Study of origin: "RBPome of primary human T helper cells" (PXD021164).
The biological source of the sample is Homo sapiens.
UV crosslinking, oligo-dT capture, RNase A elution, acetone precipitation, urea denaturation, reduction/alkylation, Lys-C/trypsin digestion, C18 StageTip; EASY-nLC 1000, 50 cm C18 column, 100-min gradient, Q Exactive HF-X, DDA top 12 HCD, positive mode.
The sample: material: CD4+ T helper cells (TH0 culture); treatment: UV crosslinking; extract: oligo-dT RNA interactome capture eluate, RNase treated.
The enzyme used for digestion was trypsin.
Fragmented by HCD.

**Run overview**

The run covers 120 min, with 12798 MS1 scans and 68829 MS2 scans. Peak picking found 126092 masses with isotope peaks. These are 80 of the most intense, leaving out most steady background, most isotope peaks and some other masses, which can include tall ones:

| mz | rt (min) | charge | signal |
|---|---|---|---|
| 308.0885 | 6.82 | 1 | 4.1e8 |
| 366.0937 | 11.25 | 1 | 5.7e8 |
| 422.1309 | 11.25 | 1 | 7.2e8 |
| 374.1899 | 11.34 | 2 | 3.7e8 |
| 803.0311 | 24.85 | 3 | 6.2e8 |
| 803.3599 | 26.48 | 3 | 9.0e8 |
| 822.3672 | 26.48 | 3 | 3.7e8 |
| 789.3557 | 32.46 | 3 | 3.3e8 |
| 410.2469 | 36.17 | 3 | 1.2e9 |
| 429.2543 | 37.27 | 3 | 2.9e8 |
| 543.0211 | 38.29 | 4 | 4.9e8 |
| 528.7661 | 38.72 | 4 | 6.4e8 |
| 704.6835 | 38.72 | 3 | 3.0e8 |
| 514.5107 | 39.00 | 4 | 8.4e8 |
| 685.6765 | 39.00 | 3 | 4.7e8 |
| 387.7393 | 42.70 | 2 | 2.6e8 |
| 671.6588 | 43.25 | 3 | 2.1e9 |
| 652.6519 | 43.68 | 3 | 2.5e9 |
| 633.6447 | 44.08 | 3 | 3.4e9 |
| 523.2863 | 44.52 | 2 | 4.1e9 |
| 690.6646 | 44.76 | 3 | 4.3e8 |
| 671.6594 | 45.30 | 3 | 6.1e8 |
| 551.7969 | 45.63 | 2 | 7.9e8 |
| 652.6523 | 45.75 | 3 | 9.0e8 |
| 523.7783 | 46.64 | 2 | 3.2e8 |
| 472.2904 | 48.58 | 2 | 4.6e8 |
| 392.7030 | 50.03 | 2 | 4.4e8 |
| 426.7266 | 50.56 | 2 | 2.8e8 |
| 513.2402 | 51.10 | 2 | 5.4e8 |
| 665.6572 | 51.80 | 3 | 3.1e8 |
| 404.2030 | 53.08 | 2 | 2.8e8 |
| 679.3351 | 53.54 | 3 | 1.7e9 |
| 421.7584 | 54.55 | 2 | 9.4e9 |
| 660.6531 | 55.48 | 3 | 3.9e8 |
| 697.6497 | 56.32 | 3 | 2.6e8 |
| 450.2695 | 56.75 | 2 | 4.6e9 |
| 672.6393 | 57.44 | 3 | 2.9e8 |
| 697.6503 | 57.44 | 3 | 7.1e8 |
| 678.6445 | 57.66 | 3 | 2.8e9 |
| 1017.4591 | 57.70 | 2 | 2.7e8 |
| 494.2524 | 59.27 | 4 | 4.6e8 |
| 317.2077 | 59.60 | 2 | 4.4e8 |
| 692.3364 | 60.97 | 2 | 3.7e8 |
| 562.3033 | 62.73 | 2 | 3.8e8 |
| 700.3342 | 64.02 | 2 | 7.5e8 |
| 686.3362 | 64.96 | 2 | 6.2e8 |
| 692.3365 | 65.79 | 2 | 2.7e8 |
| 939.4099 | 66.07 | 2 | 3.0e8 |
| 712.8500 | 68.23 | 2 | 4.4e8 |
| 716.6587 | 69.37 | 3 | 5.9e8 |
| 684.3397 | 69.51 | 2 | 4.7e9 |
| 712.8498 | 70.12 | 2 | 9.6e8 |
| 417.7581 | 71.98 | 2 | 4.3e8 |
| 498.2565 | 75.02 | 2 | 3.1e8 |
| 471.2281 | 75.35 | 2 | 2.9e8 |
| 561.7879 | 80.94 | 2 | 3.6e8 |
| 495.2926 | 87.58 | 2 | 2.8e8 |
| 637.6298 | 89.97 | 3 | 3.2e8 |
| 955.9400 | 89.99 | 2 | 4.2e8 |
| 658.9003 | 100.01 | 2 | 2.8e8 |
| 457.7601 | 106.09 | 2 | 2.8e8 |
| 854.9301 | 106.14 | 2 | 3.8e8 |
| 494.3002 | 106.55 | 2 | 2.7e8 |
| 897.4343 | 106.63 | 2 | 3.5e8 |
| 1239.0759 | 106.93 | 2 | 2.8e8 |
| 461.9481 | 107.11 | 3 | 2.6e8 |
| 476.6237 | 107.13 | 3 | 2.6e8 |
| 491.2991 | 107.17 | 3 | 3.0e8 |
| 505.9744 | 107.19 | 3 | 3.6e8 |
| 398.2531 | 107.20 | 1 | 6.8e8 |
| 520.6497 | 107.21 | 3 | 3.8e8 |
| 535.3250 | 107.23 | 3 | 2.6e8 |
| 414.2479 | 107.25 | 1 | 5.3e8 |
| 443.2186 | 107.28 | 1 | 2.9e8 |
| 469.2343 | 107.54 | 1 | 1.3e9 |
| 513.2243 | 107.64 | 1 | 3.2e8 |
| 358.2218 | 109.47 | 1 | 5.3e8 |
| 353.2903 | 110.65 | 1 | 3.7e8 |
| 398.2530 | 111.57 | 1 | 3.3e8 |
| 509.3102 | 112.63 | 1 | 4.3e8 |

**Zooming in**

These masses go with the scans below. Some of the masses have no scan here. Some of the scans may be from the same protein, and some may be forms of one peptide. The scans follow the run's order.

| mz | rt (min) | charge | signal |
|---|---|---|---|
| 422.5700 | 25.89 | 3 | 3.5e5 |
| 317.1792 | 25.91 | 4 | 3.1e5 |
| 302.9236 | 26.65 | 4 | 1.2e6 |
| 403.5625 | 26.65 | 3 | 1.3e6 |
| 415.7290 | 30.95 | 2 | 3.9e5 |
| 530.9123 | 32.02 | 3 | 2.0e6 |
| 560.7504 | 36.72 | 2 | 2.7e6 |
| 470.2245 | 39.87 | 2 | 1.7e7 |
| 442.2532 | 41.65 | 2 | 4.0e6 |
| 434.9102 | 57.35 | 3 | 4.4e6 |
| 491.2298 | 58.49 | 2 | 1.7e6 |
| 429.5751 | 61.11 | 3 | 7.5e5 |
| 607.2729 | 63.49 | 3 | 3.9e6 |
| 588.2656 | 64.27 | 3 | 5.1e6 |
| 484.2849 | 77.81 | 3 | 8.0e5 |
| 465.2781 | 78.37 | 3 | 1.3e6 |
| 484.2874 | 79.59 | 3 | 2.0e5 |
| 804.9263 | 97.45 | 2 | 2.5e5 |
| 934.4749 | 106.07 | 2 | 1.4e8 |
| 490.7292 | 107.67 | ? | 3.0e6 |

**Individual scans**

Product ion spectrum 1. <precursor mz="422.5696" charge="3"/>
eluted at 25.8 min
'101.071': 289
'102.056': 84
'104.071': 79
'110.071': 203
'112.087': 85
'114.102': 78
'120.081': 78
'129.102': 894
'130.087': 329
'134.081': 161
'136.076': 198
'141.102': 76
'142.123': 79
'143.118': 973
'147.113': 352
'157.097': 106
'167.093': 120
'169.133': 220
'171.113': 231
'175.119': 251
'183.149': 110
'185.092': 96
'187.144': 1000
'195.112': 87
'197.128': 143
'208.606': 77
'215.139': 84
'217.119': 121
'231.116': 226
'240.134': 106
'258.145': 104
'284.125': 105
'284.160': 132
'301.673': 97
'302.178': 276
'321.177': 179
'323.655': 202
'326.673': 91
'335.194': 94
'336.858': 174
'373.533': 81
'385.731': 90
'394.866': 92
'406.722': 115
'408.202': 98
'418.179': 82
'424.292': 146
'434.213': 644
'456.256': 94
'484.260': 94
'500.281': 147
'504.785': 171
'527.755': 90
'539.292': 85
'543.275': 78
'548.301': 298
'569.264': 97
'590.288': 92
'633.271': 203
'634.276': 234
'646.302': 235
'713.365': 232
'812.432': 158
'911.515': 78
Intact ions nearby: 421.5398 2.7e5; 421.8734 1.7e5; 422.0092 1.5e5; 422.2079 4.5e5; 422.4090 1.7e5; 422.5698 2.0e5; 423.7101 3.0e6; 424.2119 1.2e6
Peak labels: 102.056 = immonium E | 110.071 = immonium H | 112.087 = immonium R-17 | 129.102 = y1-18 | 130.087 = y1-17 | 143.118 = a2 | 147.113 = y1 | 171.113 = b2 | 240.134 = b3-18 | 258.145 = b3 | 284.160 = int(SPV) | 336.858 = y8(3+) | 406.722 = y6(2+) | 456.256 = y7(2+) | 504.785 = y8(2+) | 539.292 = y9-18(2+) | 548.301 = y9(2+) | 713.365 = y5 | 812.432 = y6 | 911.515 = y7
What it could be:
* GISPVVSEH[+57.0215]RK | 55%
* GISPVVSE[+57.0215]HRK | 15%
The peaks do not settle the modification site.

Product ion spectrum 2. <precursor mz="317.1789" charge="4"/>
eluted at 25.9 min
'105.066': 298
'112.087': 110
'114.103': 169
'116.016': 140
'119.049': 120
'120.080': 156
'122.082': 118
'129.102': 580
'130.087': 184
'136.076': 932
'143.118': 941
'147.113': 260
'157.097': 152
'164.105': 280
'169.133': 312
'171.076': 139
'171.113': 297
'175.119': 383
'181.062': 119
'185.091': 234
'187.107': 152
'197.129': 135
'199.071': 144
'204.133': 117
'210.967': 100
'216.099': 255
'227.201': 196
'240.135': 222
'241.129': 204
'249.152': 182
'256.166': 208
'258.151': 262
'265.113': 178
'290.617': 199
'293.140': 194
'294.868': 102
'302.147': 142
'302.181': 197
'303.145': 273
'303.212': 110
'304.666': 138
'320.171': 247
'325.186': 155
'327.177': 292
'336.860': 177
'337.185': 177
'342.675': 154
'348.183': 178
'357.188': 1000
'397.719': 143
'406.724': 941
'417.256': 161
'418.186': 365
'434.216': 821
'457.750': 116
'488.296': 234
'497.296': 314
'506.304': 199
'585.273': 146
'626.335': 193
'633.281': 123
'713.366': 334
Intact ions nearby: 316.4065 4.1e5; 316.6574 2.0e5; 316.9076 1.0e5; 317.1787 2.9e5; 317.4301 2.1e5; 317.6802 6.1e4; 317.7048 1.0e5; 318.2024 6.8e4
Peak labels: 112.087 = immonium R-17 | 129.102 = y1-18 | 130.087 = y1-17 | 143.118 = a2 | 147.113 = y1 | 171.113 = b2 | 240.135 = b3-18 | 249.152 = y3(2+) | 303.212 = y2 | 304.666 = y4-18(2+) | 336.860 = y8(3+) | 337.185 = b4-18 | 348.183 = y5-18(2+) | 357.188 = y5(2+) | 397.719 = y6-18(2+) | 406.724 = y6(2+) | 497.296 = y3 | 626.335 = y4 | 713.366 = y5
What it could be:
* GISPVVSEH[+57.0215]RK | 90%

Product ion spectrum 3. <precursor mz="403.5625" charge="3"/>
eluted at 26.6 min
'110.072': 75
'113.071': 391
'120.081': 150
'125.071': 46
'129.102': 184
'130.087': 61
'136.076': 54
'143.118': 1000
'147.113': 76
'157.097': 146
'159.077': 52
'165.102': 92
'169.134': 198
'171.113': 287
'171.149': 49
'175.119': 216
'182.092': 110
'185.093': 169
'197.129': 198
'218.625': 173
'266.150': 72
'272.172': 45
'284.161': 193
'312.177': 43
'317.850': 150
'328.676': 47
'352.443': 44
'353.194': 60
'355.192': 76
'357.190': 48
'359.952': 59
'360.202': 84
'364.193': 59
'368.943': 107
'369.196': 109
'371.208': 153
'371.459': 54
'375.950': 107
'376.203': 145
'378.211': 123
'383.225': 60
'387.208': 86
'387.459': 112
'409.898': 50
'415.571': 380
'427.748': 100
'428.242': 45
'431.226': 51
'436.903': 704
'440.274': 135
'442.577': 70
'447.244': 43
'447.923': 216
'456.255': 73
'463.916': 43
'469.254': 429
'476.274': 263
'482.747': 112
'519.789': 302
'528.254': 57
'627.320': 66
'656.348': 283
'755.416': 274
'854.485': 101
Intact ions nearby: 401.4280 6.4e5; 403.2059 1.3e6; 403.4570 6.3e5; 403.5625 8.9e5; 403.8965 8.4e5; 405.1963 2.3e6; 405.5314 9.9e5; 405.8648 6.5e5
Compared with scan 2, the neutral mass is about 57.02 Da lighter. Shared peaks include scan 2's b2 and y1. Shifted by that mass, divided by the ion's charge: that scan's y3 to 440.274, y5 to 656.348, y5(2+) to 328.676, y6(2+) to 378.211, y8(3+) to 317.850.
Peak labels: 110.072 = immonium H | 129.102 = y1-18 | 130.087 = y1-17 | 143.118 = a2 | 147.113 = y1 | 171.113 = b2 | 266.150 = int(SPV-18) | 284.161 = int(SPV) | 317.850 = y8(3+) | 328.676 = y5(2+) | 378.211 = y6(2+) | 427.748 = y7(2+) | 440.274 = y3 | 476.274 = y8(2+) | 519.789 = y9(2+) | 656.348 = y5 | 755.416 = y6 | 854.485 = y7
What it could be:
* GISPVVSEHRK | 99%

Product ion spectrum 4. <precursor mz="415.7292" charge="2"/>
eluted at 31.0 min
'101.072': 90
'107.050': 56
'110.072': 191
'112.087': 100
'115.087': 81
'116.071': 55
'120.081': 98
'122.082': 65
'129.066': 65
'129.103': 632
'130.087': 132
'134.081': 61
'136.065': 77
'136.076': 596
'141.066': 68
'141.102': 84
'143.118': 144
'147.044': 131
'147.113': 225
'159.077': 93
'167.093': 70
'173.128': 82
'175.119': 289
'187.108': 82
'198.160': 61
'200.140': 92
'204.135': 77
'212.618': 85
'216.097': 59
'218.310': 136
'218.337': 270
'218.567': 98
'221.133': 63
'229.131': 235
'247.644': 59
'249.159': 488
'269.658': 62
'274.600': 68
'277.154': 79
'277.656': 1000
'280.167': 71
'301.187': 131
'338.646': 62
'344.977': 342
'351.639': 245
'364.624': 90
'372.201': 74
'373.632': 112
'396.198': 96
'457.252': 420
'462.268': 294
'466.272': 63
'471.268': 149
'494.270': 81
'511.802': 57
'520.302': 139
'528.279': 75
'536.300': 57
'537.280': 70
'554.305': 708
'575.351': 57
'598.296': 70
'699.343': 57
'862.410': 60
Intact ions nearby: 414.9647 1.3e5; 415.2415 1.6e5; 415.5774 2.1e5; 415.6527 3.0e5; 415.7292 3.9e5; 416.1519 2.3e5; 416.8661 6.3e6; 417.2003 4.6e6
Peak labels: 101.072 = immonium Q | 112.087 = immonium R-17 | 136.076 = immonium Y | 175.119 = y1 | 229.131 = y4(2+) | 249.159 = a2 | 277.154 = b2 | 277.656 = y5(2+) | 457.252 = y4 | 528.279 = b5 | 537.280 = y5-17 | 554.305 = y5
What it could be:
* YIPPGQR | 90%

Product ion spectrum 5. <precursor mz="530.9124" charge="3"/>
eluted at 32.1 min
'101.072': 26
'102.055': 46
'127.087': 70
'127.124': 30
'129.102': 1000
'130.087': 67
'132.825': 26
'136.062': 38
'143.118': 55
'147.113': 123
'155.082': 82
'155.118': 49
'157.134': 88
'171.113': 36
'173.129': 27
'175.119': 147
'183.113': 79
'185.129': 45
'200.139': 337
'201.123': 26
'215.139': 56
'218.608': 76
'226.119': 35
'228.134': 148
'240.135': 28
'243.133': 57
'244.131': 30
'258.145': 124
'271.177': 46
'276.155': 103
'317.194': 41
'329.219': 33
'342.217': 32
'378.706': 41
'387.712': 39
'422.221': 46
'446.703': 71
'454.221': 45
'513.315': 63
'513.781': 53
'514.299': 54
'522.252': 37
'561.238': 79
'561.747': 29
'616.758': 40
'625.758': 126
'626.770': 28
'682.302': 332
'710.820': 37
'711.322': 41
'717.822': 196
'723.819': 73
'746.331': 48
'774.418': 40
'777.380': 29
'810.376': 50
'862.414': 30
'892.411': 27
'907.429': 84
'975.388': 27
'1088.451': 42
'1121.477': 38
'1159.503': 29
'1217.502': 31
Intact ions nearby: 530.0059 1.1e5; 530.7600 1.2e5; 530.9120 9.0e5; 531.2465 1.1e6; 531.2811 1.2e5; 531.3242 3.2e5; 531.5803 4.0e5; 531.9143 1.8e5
Peak labels: 102.055 = immonium E | 129.102 = a1 | 130.087 = y1-17 | 147.113 = y1 | 157.134 = int(AL-28) | 185.129 = int(AL) | 200.139 = a2 | 215.139 = int(LE-28) | 228.134 = b2 | 243.133 = int(LE) | 258.145 = y2-18 | 276.155 = y2 | 446.703 = y7(2+) | 561.238 = y9(2+) | 616.758 = y10-18(2+) | 625.758 = y10(2+) | 682.302 = y11(2+) | 717.822 = y12(2+) | 777.380 = y6 | 892.411 = y7 | 1121.477 = y9
What it could be:
* [+57.0215]-VALENDDRSEEEK | 75%

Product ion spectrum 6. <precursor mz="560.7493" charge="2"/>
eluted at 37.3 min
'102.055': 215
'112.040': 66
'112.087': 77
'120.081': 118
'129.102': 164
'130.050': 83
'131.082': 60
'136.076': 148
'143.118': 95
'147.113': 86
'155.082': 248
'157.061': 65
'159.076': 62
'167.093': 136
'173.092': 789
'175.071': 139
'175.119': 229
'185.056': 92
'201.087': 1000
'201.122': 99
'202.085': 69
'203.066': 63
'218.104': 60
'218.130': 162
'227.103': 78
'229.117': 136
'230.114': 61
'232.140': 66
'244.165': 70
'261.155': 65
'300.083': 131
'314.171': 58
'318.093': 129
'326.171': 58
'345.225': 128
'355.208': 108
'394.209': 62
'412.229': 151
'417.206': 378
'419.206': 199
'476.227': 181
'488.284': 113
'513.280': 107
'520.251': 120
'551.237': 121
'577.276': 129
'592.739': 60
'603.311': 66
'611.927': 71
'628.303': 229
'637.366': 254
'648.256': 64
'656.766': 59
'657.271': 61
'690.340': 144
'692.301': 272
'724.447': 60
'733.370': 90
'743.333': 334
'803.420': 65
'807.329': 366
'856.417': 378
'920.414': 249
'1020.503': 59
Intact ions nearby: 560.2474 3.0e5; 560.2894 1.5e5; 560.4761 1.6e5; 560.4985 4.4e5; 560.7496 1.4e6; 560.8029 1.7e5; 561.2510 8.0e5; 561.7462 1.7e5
Peak labels: 102.055 = immonium E | 112.087 = immonium R-17 | 173.092 = a2 | 175.119 = y1 | 201.087 = b2 | 314.171 = b3 | 355.208 = y3-64 | 419.206 = y3 | 520.251 = y4 | 628.303 = y5-64 | 692.301 = y5 | 743.333 = y6-64 | 807.329 = y6 | 856.417 = y7-64 | 920.414 = y7
What it could be:
* AELDD[+57.0215]TPM[+15.9949]R | 65%

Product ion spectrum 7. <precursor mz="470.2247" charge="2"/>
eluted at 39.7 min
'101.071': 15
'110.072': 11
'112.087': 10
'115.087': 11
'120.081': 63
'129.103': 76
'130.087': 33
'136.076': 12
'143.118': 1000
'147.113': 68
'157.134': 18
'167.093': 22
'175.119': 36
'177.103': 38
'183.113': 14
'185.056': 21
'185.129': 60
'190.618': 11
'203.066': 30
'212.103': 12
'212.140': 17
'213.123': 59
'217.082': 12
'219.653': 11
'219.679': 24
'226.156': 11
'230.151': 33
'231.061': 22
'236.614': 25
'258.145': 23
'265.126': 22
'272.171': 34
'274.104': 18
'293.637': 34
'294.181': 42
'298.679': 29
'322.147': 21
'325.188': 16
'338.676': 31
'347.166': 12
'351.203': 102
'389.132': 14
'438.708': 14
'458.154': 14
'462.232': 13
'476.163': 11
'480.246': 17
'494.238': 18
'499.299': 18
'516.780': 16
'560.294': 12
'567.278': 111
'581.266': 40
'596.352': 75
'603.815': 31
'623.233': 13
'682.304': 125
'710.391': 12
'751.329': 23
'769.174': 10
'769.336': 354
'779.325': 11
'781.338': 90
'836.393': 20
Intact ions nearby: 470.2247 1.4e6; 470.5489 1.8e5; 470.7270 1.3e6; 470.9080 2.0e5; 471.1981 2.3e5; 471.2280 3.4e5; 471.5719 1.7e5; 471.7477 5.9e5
Peak labels: 120.081 = immonium F | 129.103 = y1-18 | 130.087 = y1-17 | 143.118 = a1 | 147.113 = y1 | 185.056 = int(SD-18) | 203.066 = int(SD) | 217.082 = int(SE) | 230.151 = a2 | 258.145 = b2 | 274.104 = int(SEG) | 294.181 = y2 | 351.203 = y3 | 389.132 = int(DSEG) | 462.232 = y4-18 | 480.246 = y4 | 567.278 = y5 | 682.304 = y6 | 751.329 = y7-18 | 769.336 = y7
What it could be:
* [+57.0215]-ISDSEGFK | 85%

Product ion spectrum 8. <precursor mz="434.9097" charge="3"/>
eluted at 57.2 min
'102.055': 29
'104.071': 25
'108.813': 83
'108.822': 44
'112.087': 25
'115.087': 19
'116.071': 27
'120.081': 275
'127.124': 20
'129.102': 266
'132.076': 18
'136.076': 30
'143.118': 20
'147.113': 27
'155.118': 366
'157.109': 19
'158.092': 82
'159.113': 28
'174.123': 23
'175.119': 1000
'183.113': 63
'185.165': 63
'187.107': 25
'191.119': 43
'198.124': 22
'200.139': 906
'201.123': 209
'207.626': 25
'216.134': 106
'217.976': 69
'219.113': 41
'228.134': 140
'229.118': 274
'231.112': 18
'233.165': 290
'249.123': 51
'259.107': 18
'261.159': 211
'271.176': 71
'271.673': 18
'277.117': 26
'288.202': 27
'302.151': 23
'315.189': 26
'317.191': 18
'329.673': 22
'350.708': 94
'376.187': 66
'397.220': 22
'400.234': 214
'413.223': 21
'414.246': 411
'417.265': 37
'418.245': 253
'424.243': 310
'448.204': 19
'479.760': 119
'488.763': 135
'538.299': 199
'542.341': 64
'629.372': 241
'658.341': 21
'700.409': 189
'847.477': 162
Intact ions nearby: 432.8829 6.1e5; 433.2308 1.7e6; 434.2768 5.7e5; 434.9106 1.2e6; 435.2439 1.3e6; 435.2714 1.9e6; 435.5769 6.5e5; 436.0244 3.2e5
Peak labels: 102.055 = immonium E | 112.087 = immonium R-17 | 120.081 = immonium F | 157.109 = y1-18 | 158.092 = y1-17 | 175.119 = y1 | 191.119 = int(FA-28) | 198.124 = int(SK-18) | 200.139 = a2 | 201.123 = int(VE-28) | 207.626 = y4(2+) | 216.134 = int(SK) | 219.113 = int(FA) | 228.134 = b2 | 229.118 = int(VE) | 249.123 = int(EF-28) | 259.107 = int(EF-18) | 271.673 = y5(2+) | 277.117 = int(EF) | 315.189 = y6(2+) | 317.191 = y3 | 350.708 = y7(2+) | 376.187 = int(VEF) | 397.220 = y4-17 | 414.246 = y4 | 424.243 = y8(2+) | 479.760 = y9-18(2+) | 488.763 = y9(2+) | 538.299 = y10(2+) | 542.341 = y5 | 629.372 = y6 | 700.409 = y7 | 847.477 = y8
What it could be:
* [+57.0215]-GIVEFASKPAAR | 70%

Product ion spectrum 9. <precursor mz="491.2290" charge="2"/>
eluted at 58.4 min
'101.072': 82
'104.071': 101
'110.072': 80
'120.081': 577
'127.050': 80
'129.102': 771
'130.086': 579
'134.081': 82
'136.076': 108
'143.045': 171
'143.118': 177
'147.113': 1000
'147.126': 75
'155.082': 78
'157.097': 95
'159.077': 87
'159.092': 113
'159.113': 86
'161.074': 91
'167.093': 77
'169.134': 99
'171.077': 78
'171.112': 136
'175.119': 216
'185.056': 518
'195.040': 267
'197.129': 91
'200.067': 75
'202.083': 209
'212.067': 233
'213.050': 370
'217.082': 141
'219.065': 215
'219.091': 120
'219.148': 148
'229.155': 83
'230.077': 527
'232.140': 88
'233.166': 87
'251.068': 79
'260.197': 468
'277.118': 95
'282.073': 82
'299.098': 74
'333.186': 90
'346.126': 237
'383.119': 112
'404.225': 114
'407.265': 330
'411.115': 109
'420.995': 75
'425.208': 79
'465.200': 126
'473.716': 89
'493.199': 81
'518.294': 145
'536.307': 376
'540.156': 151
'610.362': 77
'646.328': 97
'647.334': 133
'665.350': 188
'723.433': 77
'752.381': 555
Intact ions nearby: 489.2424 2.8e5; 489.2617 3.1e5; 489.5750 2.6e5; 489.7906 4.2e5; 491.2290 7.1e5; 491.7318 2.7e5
Peak labels: 120.081 = immonium F | 129.102 = y1-18 | 130.086 = y1-17 | 147.113 = y1 | 202.083 = a2 | 212.067 = b2-18 | 213.050 = b2-17 | 217.082 = int(SE) | 230.077 = b2 | 260.197 = y2 | 277.118 = int(EF) | 299.098 = b3-18 | 346.126 = int(SEE) | 407.265 = y3 | 518.294 = y4-18 | 536.307 = y4 | 647.334 = y5-18 | 665.350 = y5 | 752.381 = y6
What it could be:
* DNSEEFLK | 99%

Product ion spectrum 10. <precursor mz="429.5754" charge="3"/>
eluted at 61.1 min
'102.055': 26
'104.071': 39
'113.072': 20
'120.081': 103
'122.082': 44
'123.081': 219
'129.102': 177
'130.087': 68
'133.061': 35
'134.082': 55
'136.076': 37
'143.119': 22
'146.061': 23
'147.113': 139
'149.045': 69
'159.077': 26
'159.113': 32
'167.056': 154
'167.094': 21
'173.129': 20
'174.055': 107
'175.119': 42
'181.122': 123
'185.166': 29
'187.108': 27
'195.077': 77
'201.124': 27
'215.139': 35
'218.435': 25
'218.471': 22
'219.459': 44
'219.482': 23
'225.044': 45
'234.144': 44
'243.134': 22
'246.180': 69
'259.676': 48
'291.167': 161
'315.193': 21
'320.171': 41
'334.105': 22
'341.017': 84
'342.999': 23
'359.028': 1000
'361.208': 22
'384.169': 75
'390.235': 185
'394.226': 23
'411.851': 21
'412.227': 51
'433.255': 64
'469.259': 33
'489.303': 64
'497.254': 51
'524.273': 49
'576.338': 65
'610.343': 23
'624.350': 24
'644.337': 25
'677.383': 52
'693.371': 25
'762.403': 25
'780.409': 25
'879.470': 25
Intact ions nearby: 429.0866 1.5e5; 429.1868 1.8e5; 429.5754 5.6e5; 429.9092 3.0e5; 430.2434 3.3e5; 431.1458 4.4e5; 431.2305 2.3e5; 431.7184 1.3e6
Peak labels: 129.102 = y1-18 | 130.087 = y1-17 | 147.113 = y1 | 187.108 = y4-17(2+) | 234.144 = y2 | 291.167 = y3 | 320.171 = b3-64 | 384.169 = b3 | 390.235 = y4 | 433.255 = b4-64 | 469.259 = a4 | 489.303 = y5 | 497.254 = b4 | 576.338 = y6 | 610.343 = b5 | 677.383 = y7 | 693.371 = b6-18 | 780.409 = b7-18 | 879.470 = b8-18
What it could be:
* M[+15.9949]VHILTSVVGSK | 99%

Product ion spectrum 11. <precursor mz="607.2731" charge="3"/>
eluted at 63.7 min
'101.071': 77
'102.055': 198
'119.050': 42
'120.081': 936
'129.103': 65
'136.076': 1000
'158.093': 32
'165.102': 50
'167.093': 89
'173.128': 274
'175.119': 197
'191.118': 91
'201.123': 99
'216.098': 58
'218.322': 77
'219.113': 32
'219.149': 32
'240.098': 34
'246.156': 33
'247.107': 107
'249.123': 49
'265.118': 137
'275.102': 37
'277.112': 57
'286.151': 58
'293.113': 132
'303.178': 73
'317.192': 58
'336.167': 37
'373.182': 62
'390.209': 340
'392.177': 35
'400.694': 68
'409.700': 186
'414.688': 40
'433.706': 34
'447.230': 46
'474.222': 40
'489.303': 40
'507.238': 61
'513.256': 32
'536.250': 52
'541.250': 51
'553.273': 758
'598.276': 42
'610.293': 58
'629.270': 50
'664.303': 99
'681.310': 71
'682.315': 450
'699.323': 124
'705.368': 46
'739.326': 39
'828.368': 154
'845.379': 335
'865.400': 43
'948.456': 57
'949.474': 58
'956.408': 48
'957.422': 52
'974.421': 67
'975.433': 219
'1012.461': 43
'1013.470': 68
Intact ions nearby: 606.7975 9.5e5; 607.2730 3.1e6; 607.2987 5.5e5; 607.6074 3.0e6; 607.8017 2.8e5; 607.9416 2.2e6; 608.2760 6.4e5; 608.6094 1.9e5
Peak labels: 101.071 = immonium Q | 102.055 = immonium E | 120.081 = immonium F | 136.076 = immonium Y | 158.093 = y1-17 | 175.119 = y1 | 191.118 = a2 | 216.098 = int(SQ) | 219.113 = b2 | 249.123 = int(TF) | 265.118 = int(EY-28) | 275.102 = int(EY-18) | 286.151 = y2-17 | 293.113 = int(EY) | 303.178 = y2 | 373.182 = y3-17 | 390.209 = y3 | 513.256 = a4 | 536.250 = y4-17 | 541.250 = b4 | 553.273 = y4 | 598.276 = b5 | 664.303 = y5-18 | 681.310 = b6-18 | 682.315 = y5 | 699.323 = b6 | 845.379 = y6 | 956.408 = y7-18 | 957.422 = b8-18 | 974.421 = y7 | 975.433 = b8
What it could be:
* FAQH[+57.0215]GTFEYEYSQR | 60%
* [+57.0215]-FAQHGTFEYEYSQR | 10%
The peaks do not settle the modification site.

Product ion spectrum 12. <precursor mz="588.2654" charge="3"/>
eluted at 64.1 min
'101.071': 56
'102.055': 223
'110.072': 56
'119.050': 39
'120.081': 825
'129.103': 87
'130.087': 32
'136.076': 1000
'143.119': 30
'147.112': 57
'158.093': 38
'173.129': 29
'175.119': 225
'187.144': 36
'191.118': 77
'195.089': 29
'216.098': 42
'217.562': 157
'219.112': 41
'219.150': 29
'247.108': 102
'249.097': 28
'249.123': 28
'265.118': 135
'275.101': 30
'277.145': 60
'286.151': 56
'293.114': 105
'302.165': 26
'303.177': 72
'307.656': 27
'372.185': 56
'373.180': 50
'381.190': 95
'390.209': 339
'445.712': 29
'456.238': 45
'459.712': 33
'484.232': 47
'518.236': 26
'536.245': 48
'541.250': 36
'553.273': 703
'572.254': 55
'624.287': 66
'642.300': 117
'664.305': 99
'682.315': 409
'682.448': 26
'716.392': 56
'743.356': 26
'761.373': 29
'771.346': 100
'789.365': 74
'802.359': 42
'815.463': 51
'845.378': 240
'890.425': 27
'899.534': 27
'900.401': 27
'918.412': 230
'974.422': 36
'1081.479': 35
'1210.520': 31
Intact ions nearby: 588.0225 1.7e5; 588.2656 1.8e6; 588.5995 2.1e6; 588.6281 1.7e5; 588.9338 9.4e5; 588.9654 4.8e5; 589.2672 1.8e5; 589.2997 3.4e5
Peak labels: 101.071 = immonium Q | 102.055 = immonium E | 110.072 = immonium H | 120.081 = immonium F | 136.076 = immonium Y | 158.093 = y1-17 | 175.119 = y1 | 191.118 = a2 | 195.089 = int(HG) | 216.098 = int(SQ) | 219.112 = b2 | 249.123 = int(TF) | 265.118 = int(EY-28) | 275.101 = int(EY-18) | 277.145 = y4(2+) | 286.151 = y2-17 | 293.114 = int(EY) | 303.177 = y2 | 373.180 = y3-17 | 390.209 = y3 | 456.238 = a4 | 459.712 = b8(2+) | 484.232 = b4 | 536.245 = y4-17 | 541.250 = b5 | 553.273 = y4 | 624.287 = b6-18 | 642.300 = b6 | 664.305 = y5-18 | 682.315 = y5 | 761.373 = a7 | 771.346 = b7-18 | 789.365 = b7 | 845.378 = y6 | 900.401 = b8-18 | 918.412 = b8 | 974.422 = y7 | 1081.479 = b9 | 1210.520 = b10
What it could be:
* FAQHGTFEYEYSQR | 99%

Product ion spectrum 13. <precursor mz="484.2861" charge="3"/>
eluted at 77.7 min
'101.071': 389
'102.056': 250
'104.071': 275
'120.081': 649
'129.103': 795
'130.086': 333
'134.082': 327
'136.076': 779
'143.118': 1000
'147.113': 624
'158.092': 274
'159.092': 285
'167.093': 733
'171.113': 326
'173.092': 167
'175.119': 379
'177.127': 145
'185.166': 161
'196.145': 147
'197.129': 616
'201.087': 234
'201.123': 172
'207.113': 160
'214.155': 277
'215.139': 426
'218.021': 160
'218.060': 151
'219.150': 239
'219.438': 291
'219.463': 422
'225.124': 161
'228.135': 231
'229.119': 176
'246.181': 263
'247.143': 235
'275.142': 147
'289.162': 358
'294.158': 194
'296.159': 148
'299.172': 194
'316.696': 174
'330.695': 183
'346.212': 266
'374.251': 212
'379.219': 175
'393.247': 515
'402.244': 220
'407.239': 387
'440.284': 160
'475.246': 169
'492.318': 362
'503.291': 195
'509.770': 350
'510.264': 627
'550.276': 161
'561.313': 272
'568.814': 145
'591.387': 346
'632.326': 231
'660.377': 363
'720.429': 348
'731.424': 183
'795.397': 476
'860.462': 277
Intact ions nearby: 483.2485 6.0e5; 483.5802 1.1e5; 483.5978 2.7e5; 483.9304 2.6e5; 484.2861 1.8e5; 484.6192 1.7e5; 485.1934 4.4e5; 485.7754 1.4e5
Peak labels: 102.056 = immonium E | 120.081 = immonium F | 129.103 = y1-18 | 130.086 = y1-17 | 143.118 = a1 | 147.113 = y1 | 171.113 = b1 | 197.129 = y3(2+) | 228.135 = int(GVA) | 246.181 = y2 | 330.695 = b6(2+) | 346.212 = int(VVF) | 393.247 = y3 | 407.239 = b3 | 492.318 = y4 | 561.313 = b5 | 591.387 = y5 | 660.377 = b6 | 720.429 = y6 | 731.424 = b7 | 860.462 = b8
What it could be:
* [+57.0215]-LVHPGVAEVVFVK | 45%
* LVH[+57.0215]PGVAEVVFVK | 40%
The peaks do not settle the modification site.

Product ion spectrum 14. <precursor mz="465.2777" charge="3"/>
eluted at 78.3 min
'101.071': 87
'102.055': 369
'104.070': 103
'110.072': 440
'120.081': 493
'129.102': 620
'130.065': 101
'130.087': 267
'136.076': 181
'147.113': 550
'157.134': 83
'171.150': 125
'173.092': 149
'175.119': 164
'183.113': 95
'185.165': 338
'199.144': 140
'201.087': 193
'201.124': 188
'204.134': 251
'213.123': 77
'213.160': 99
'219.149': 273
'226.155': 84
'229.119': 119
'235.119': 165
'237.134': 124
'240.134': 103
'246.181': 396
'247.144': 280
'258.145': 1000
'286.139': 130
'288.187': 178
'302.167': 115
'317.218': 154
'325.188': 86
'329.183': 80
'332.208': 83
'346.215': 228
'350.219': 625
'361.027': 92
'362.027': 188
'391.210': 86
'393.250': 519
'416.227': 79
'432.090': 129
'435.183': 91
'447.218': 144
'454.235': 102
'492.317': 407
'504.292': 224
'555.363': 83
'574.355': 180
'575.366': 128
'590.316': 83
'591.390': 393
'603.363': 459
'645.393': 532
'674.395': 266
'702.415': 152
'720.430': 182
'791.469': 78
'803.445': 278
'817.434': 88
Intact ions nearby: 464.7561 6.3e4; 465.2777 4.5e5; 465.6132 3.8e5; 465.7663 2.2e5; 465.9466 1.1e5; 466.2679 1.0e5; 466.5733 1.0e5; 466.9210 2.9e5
Peak labels: 102.055 = immonium E | 110.072 = immonium H | 120.081 = immonium F | 129.102 = y1-18 | 130.087 = y1-17 | 147.113 = y1 | 171.150 = int(VV-28) | 173.092 = int(AE-28) | 185.165 = a2 | 199.144 = int(VV) | 201.087 = int(AE) | 201.124 = int(EV-28) | 213.160 = b2 | 219.149 = int(VF-28) | 229.119 = int(EV) | 235.119 = int(HP) | 237.134 = int(VH) | 246.181 = y2 | 247.144 = int(VF) | 325.188 = int(PGVA) | 332.208 = b3-18 | 346.215 = int(VVF) | 350.219 = b3 | 391.210 = int(VHPG) | 393.250 = y3 | 492.317 = y4 | 504.292 = b5 | 574.355 = y5-17 | 575.366 = a6 | 591.390 = y5 | 603.363 = b6 | 674.395 = b7 | 702.415 = y6-18 | 720.430 = y6 | 791.469 = y7 | 803.445 = b8
What it could be:
* LVHPGVAEVVFVK | 99%

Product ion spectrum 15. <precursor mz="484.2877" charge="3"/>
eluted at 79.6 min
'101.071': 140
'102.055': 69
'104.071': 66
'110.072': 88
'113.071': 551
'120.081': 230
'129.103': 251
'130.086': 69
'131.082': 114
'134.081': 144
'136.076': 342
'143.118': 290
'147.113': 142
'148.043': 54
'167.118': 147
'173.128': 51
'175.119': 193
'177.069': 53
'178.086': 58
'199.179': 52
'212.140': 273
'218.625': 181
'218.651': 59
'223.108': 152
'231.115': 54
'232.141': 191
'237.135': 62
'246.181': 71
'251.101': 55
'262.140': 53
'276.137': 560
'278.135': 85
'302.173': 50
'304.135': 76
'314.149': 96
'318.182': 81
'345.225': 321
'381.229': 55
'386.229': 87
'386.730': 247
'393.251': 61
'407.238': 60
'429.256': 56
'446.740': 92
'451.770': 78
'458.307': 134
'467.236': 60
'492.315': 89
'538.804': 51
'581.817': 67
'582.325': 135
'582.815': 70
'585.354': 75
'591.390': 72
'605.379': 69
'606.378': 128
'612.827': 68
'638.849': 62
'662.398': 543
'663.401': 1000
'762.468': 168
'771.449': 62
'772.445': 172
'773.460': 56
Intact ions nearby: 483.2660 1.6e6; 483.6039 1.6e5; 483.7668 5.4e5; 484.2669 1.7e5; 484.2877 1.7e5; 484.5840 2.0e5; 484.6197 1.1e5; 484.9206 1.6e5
Peak labels: 102.055 = immonium E | 110.072 = immonium H | 120.081 = immonium F | 129.103 = y1-18 | 130.086 = y1-17 | 147.113 = y1 | 246.181 = y2 | 393.251 = y3 | 407.238 = b3 | 492.315 = y4 | 591.390 = y5 | 773.460 = y7-18
What it could be:
* LVH[+57.0215]PGVAEVVFVK | 25%
* [+57.0215]-LVHPGVAEVVFVK | 15%
The peaks do not settle the modification site.

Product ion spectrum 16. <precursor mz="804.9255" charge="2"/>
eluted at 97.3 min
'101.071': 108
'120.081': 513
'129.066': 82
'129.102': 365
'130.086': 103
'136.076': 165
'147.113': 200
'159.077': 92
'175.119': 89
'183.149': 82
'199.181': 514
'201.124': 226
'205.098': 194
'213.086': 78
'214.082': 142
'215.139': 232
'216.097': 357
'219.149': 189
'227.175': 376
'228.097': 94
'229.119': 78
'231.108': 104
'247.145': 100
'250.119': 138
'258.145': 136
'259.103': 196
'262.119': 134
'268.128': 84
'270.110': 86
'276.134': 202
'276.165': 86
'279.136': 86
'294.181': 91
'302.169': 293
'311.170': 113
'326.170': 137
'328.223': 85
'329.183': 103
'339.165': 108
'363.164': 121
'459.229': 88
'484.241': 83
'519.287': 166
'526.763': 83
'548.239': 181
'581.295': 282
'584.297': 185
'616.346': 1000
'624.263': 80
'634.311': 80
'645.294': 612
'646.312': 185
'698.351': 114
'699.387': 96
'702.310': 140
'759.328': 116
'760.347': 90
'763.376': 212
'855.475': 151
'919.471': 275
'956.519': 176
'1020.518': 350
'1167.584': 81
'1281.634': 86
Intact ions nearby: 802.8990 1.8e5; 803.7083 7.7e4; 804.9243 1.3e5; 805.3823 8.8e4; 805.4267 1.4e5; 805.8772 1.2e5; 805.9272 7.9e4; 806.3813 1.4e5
Peak labels: 101.071 = immonium Q | 120.081 = immonium F | 129.102 = y1-18 | 130.086 = y1-17 | 147.113 = y1 | 199.181 = a2 | 227.175 = b2 | 258.145 = int(TGV) | 294.181 = y2 | 311.170 = int(LTN-18) | 328.223 = b3 | 329.183 = int(LTN) | 363.164 = int(TNF) | 519.287 = y4 | 584.297 = y10(2+) | 616.346 = y5 | 763.376 = y6 | 855.475 = y8-64 | 919.471 = y8 | 956.519 = y9-64 | 1020.518 = y9 | 1167.584 = y10 | 1281.634 = y11
What it could be:
* ILTNFTGVM[+15.9949]PPQFK | 99%

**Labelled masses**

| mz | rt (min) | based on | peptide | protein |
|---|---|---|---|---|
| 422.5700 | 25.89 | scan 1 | GISPVVSEH[+57.0215]RK (uncertain) | ATXN2, if the peptide is right |
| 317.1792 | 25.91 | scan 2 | GISPVVSEH[+57.0215]RK | ATXN2 |
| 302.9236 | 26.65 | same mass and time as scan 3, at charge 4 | GISPVVSEHRK | ATXN2 |
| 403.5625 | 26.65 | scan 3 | GISPVVSEHRK | ATXN2 |
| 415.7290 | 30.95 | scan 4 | YIPPGQR | ATXN2 |
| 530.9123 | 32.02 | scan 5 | [+57.0215]-VALENDDRSEEEK (uncertain) | ATXN2, if the peptide is right |
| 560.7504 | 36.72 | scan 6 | AELDD[+57.0215]TPM[+15.9949]R (uncertain) | SFPQ, if the peptide is right |
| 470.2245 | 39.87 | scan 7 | [+57.0215]-ISDSEGFK | SFPQ |
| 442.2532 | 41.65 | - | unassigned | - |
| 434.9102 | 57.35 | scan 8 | [+57.0215]-GIVEFASKPAAR (uncertain) | SFPQ, if the peptide is right |
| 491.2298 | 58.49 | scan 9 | DNSEEFLK | ATXN2 |
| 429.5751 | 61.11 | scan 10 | M[+15.9949]VHILTSVVGSK | ATXN2 |
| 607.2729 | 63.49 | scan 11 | FAQH[+57.0215]GTFEYEYSQR (uncertain) | SFPQ, if the peptide is right |
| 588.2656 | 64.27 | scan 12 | FAQHGTFEYEYSQR | SFPQ |
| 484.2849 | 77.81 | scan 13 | [+57.0215]-LVHPGVAEVVFVK (site uncertain) | POLDIP3 |
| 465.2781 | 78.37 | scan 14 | LVHPGVAEVVFVK | POLDIP3 |
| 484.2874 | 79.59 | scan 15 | LVH[+57.0215]PGVAEVVFVK (only a guess) | POLDIP3, if the peptide is right |
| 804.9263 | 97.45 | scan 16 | ILTNFTGVM[+15.9949]PPQFK | CNOT1 |
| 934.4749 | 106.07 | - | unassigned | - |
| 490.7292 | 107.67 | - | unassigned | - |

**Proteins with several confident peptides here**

- Scans 2, 3, 4, 9 and 10: 4 peptides of Ataxin-2 (ATXN2, Q99700). These scans cover residues 268-279, 429-436, 493-499 and 782-792 of its 1313 residues. Scans 1 and 5 may belong here too.
- Scans 7 and 12: 2 peptides of Splicing factor, proline- and glutamine-rich (SFPQ, P23246). These scans cover residues 272-279 and 480-493 of its 707 residues. Scans 6, 8 and 11 may belong here too.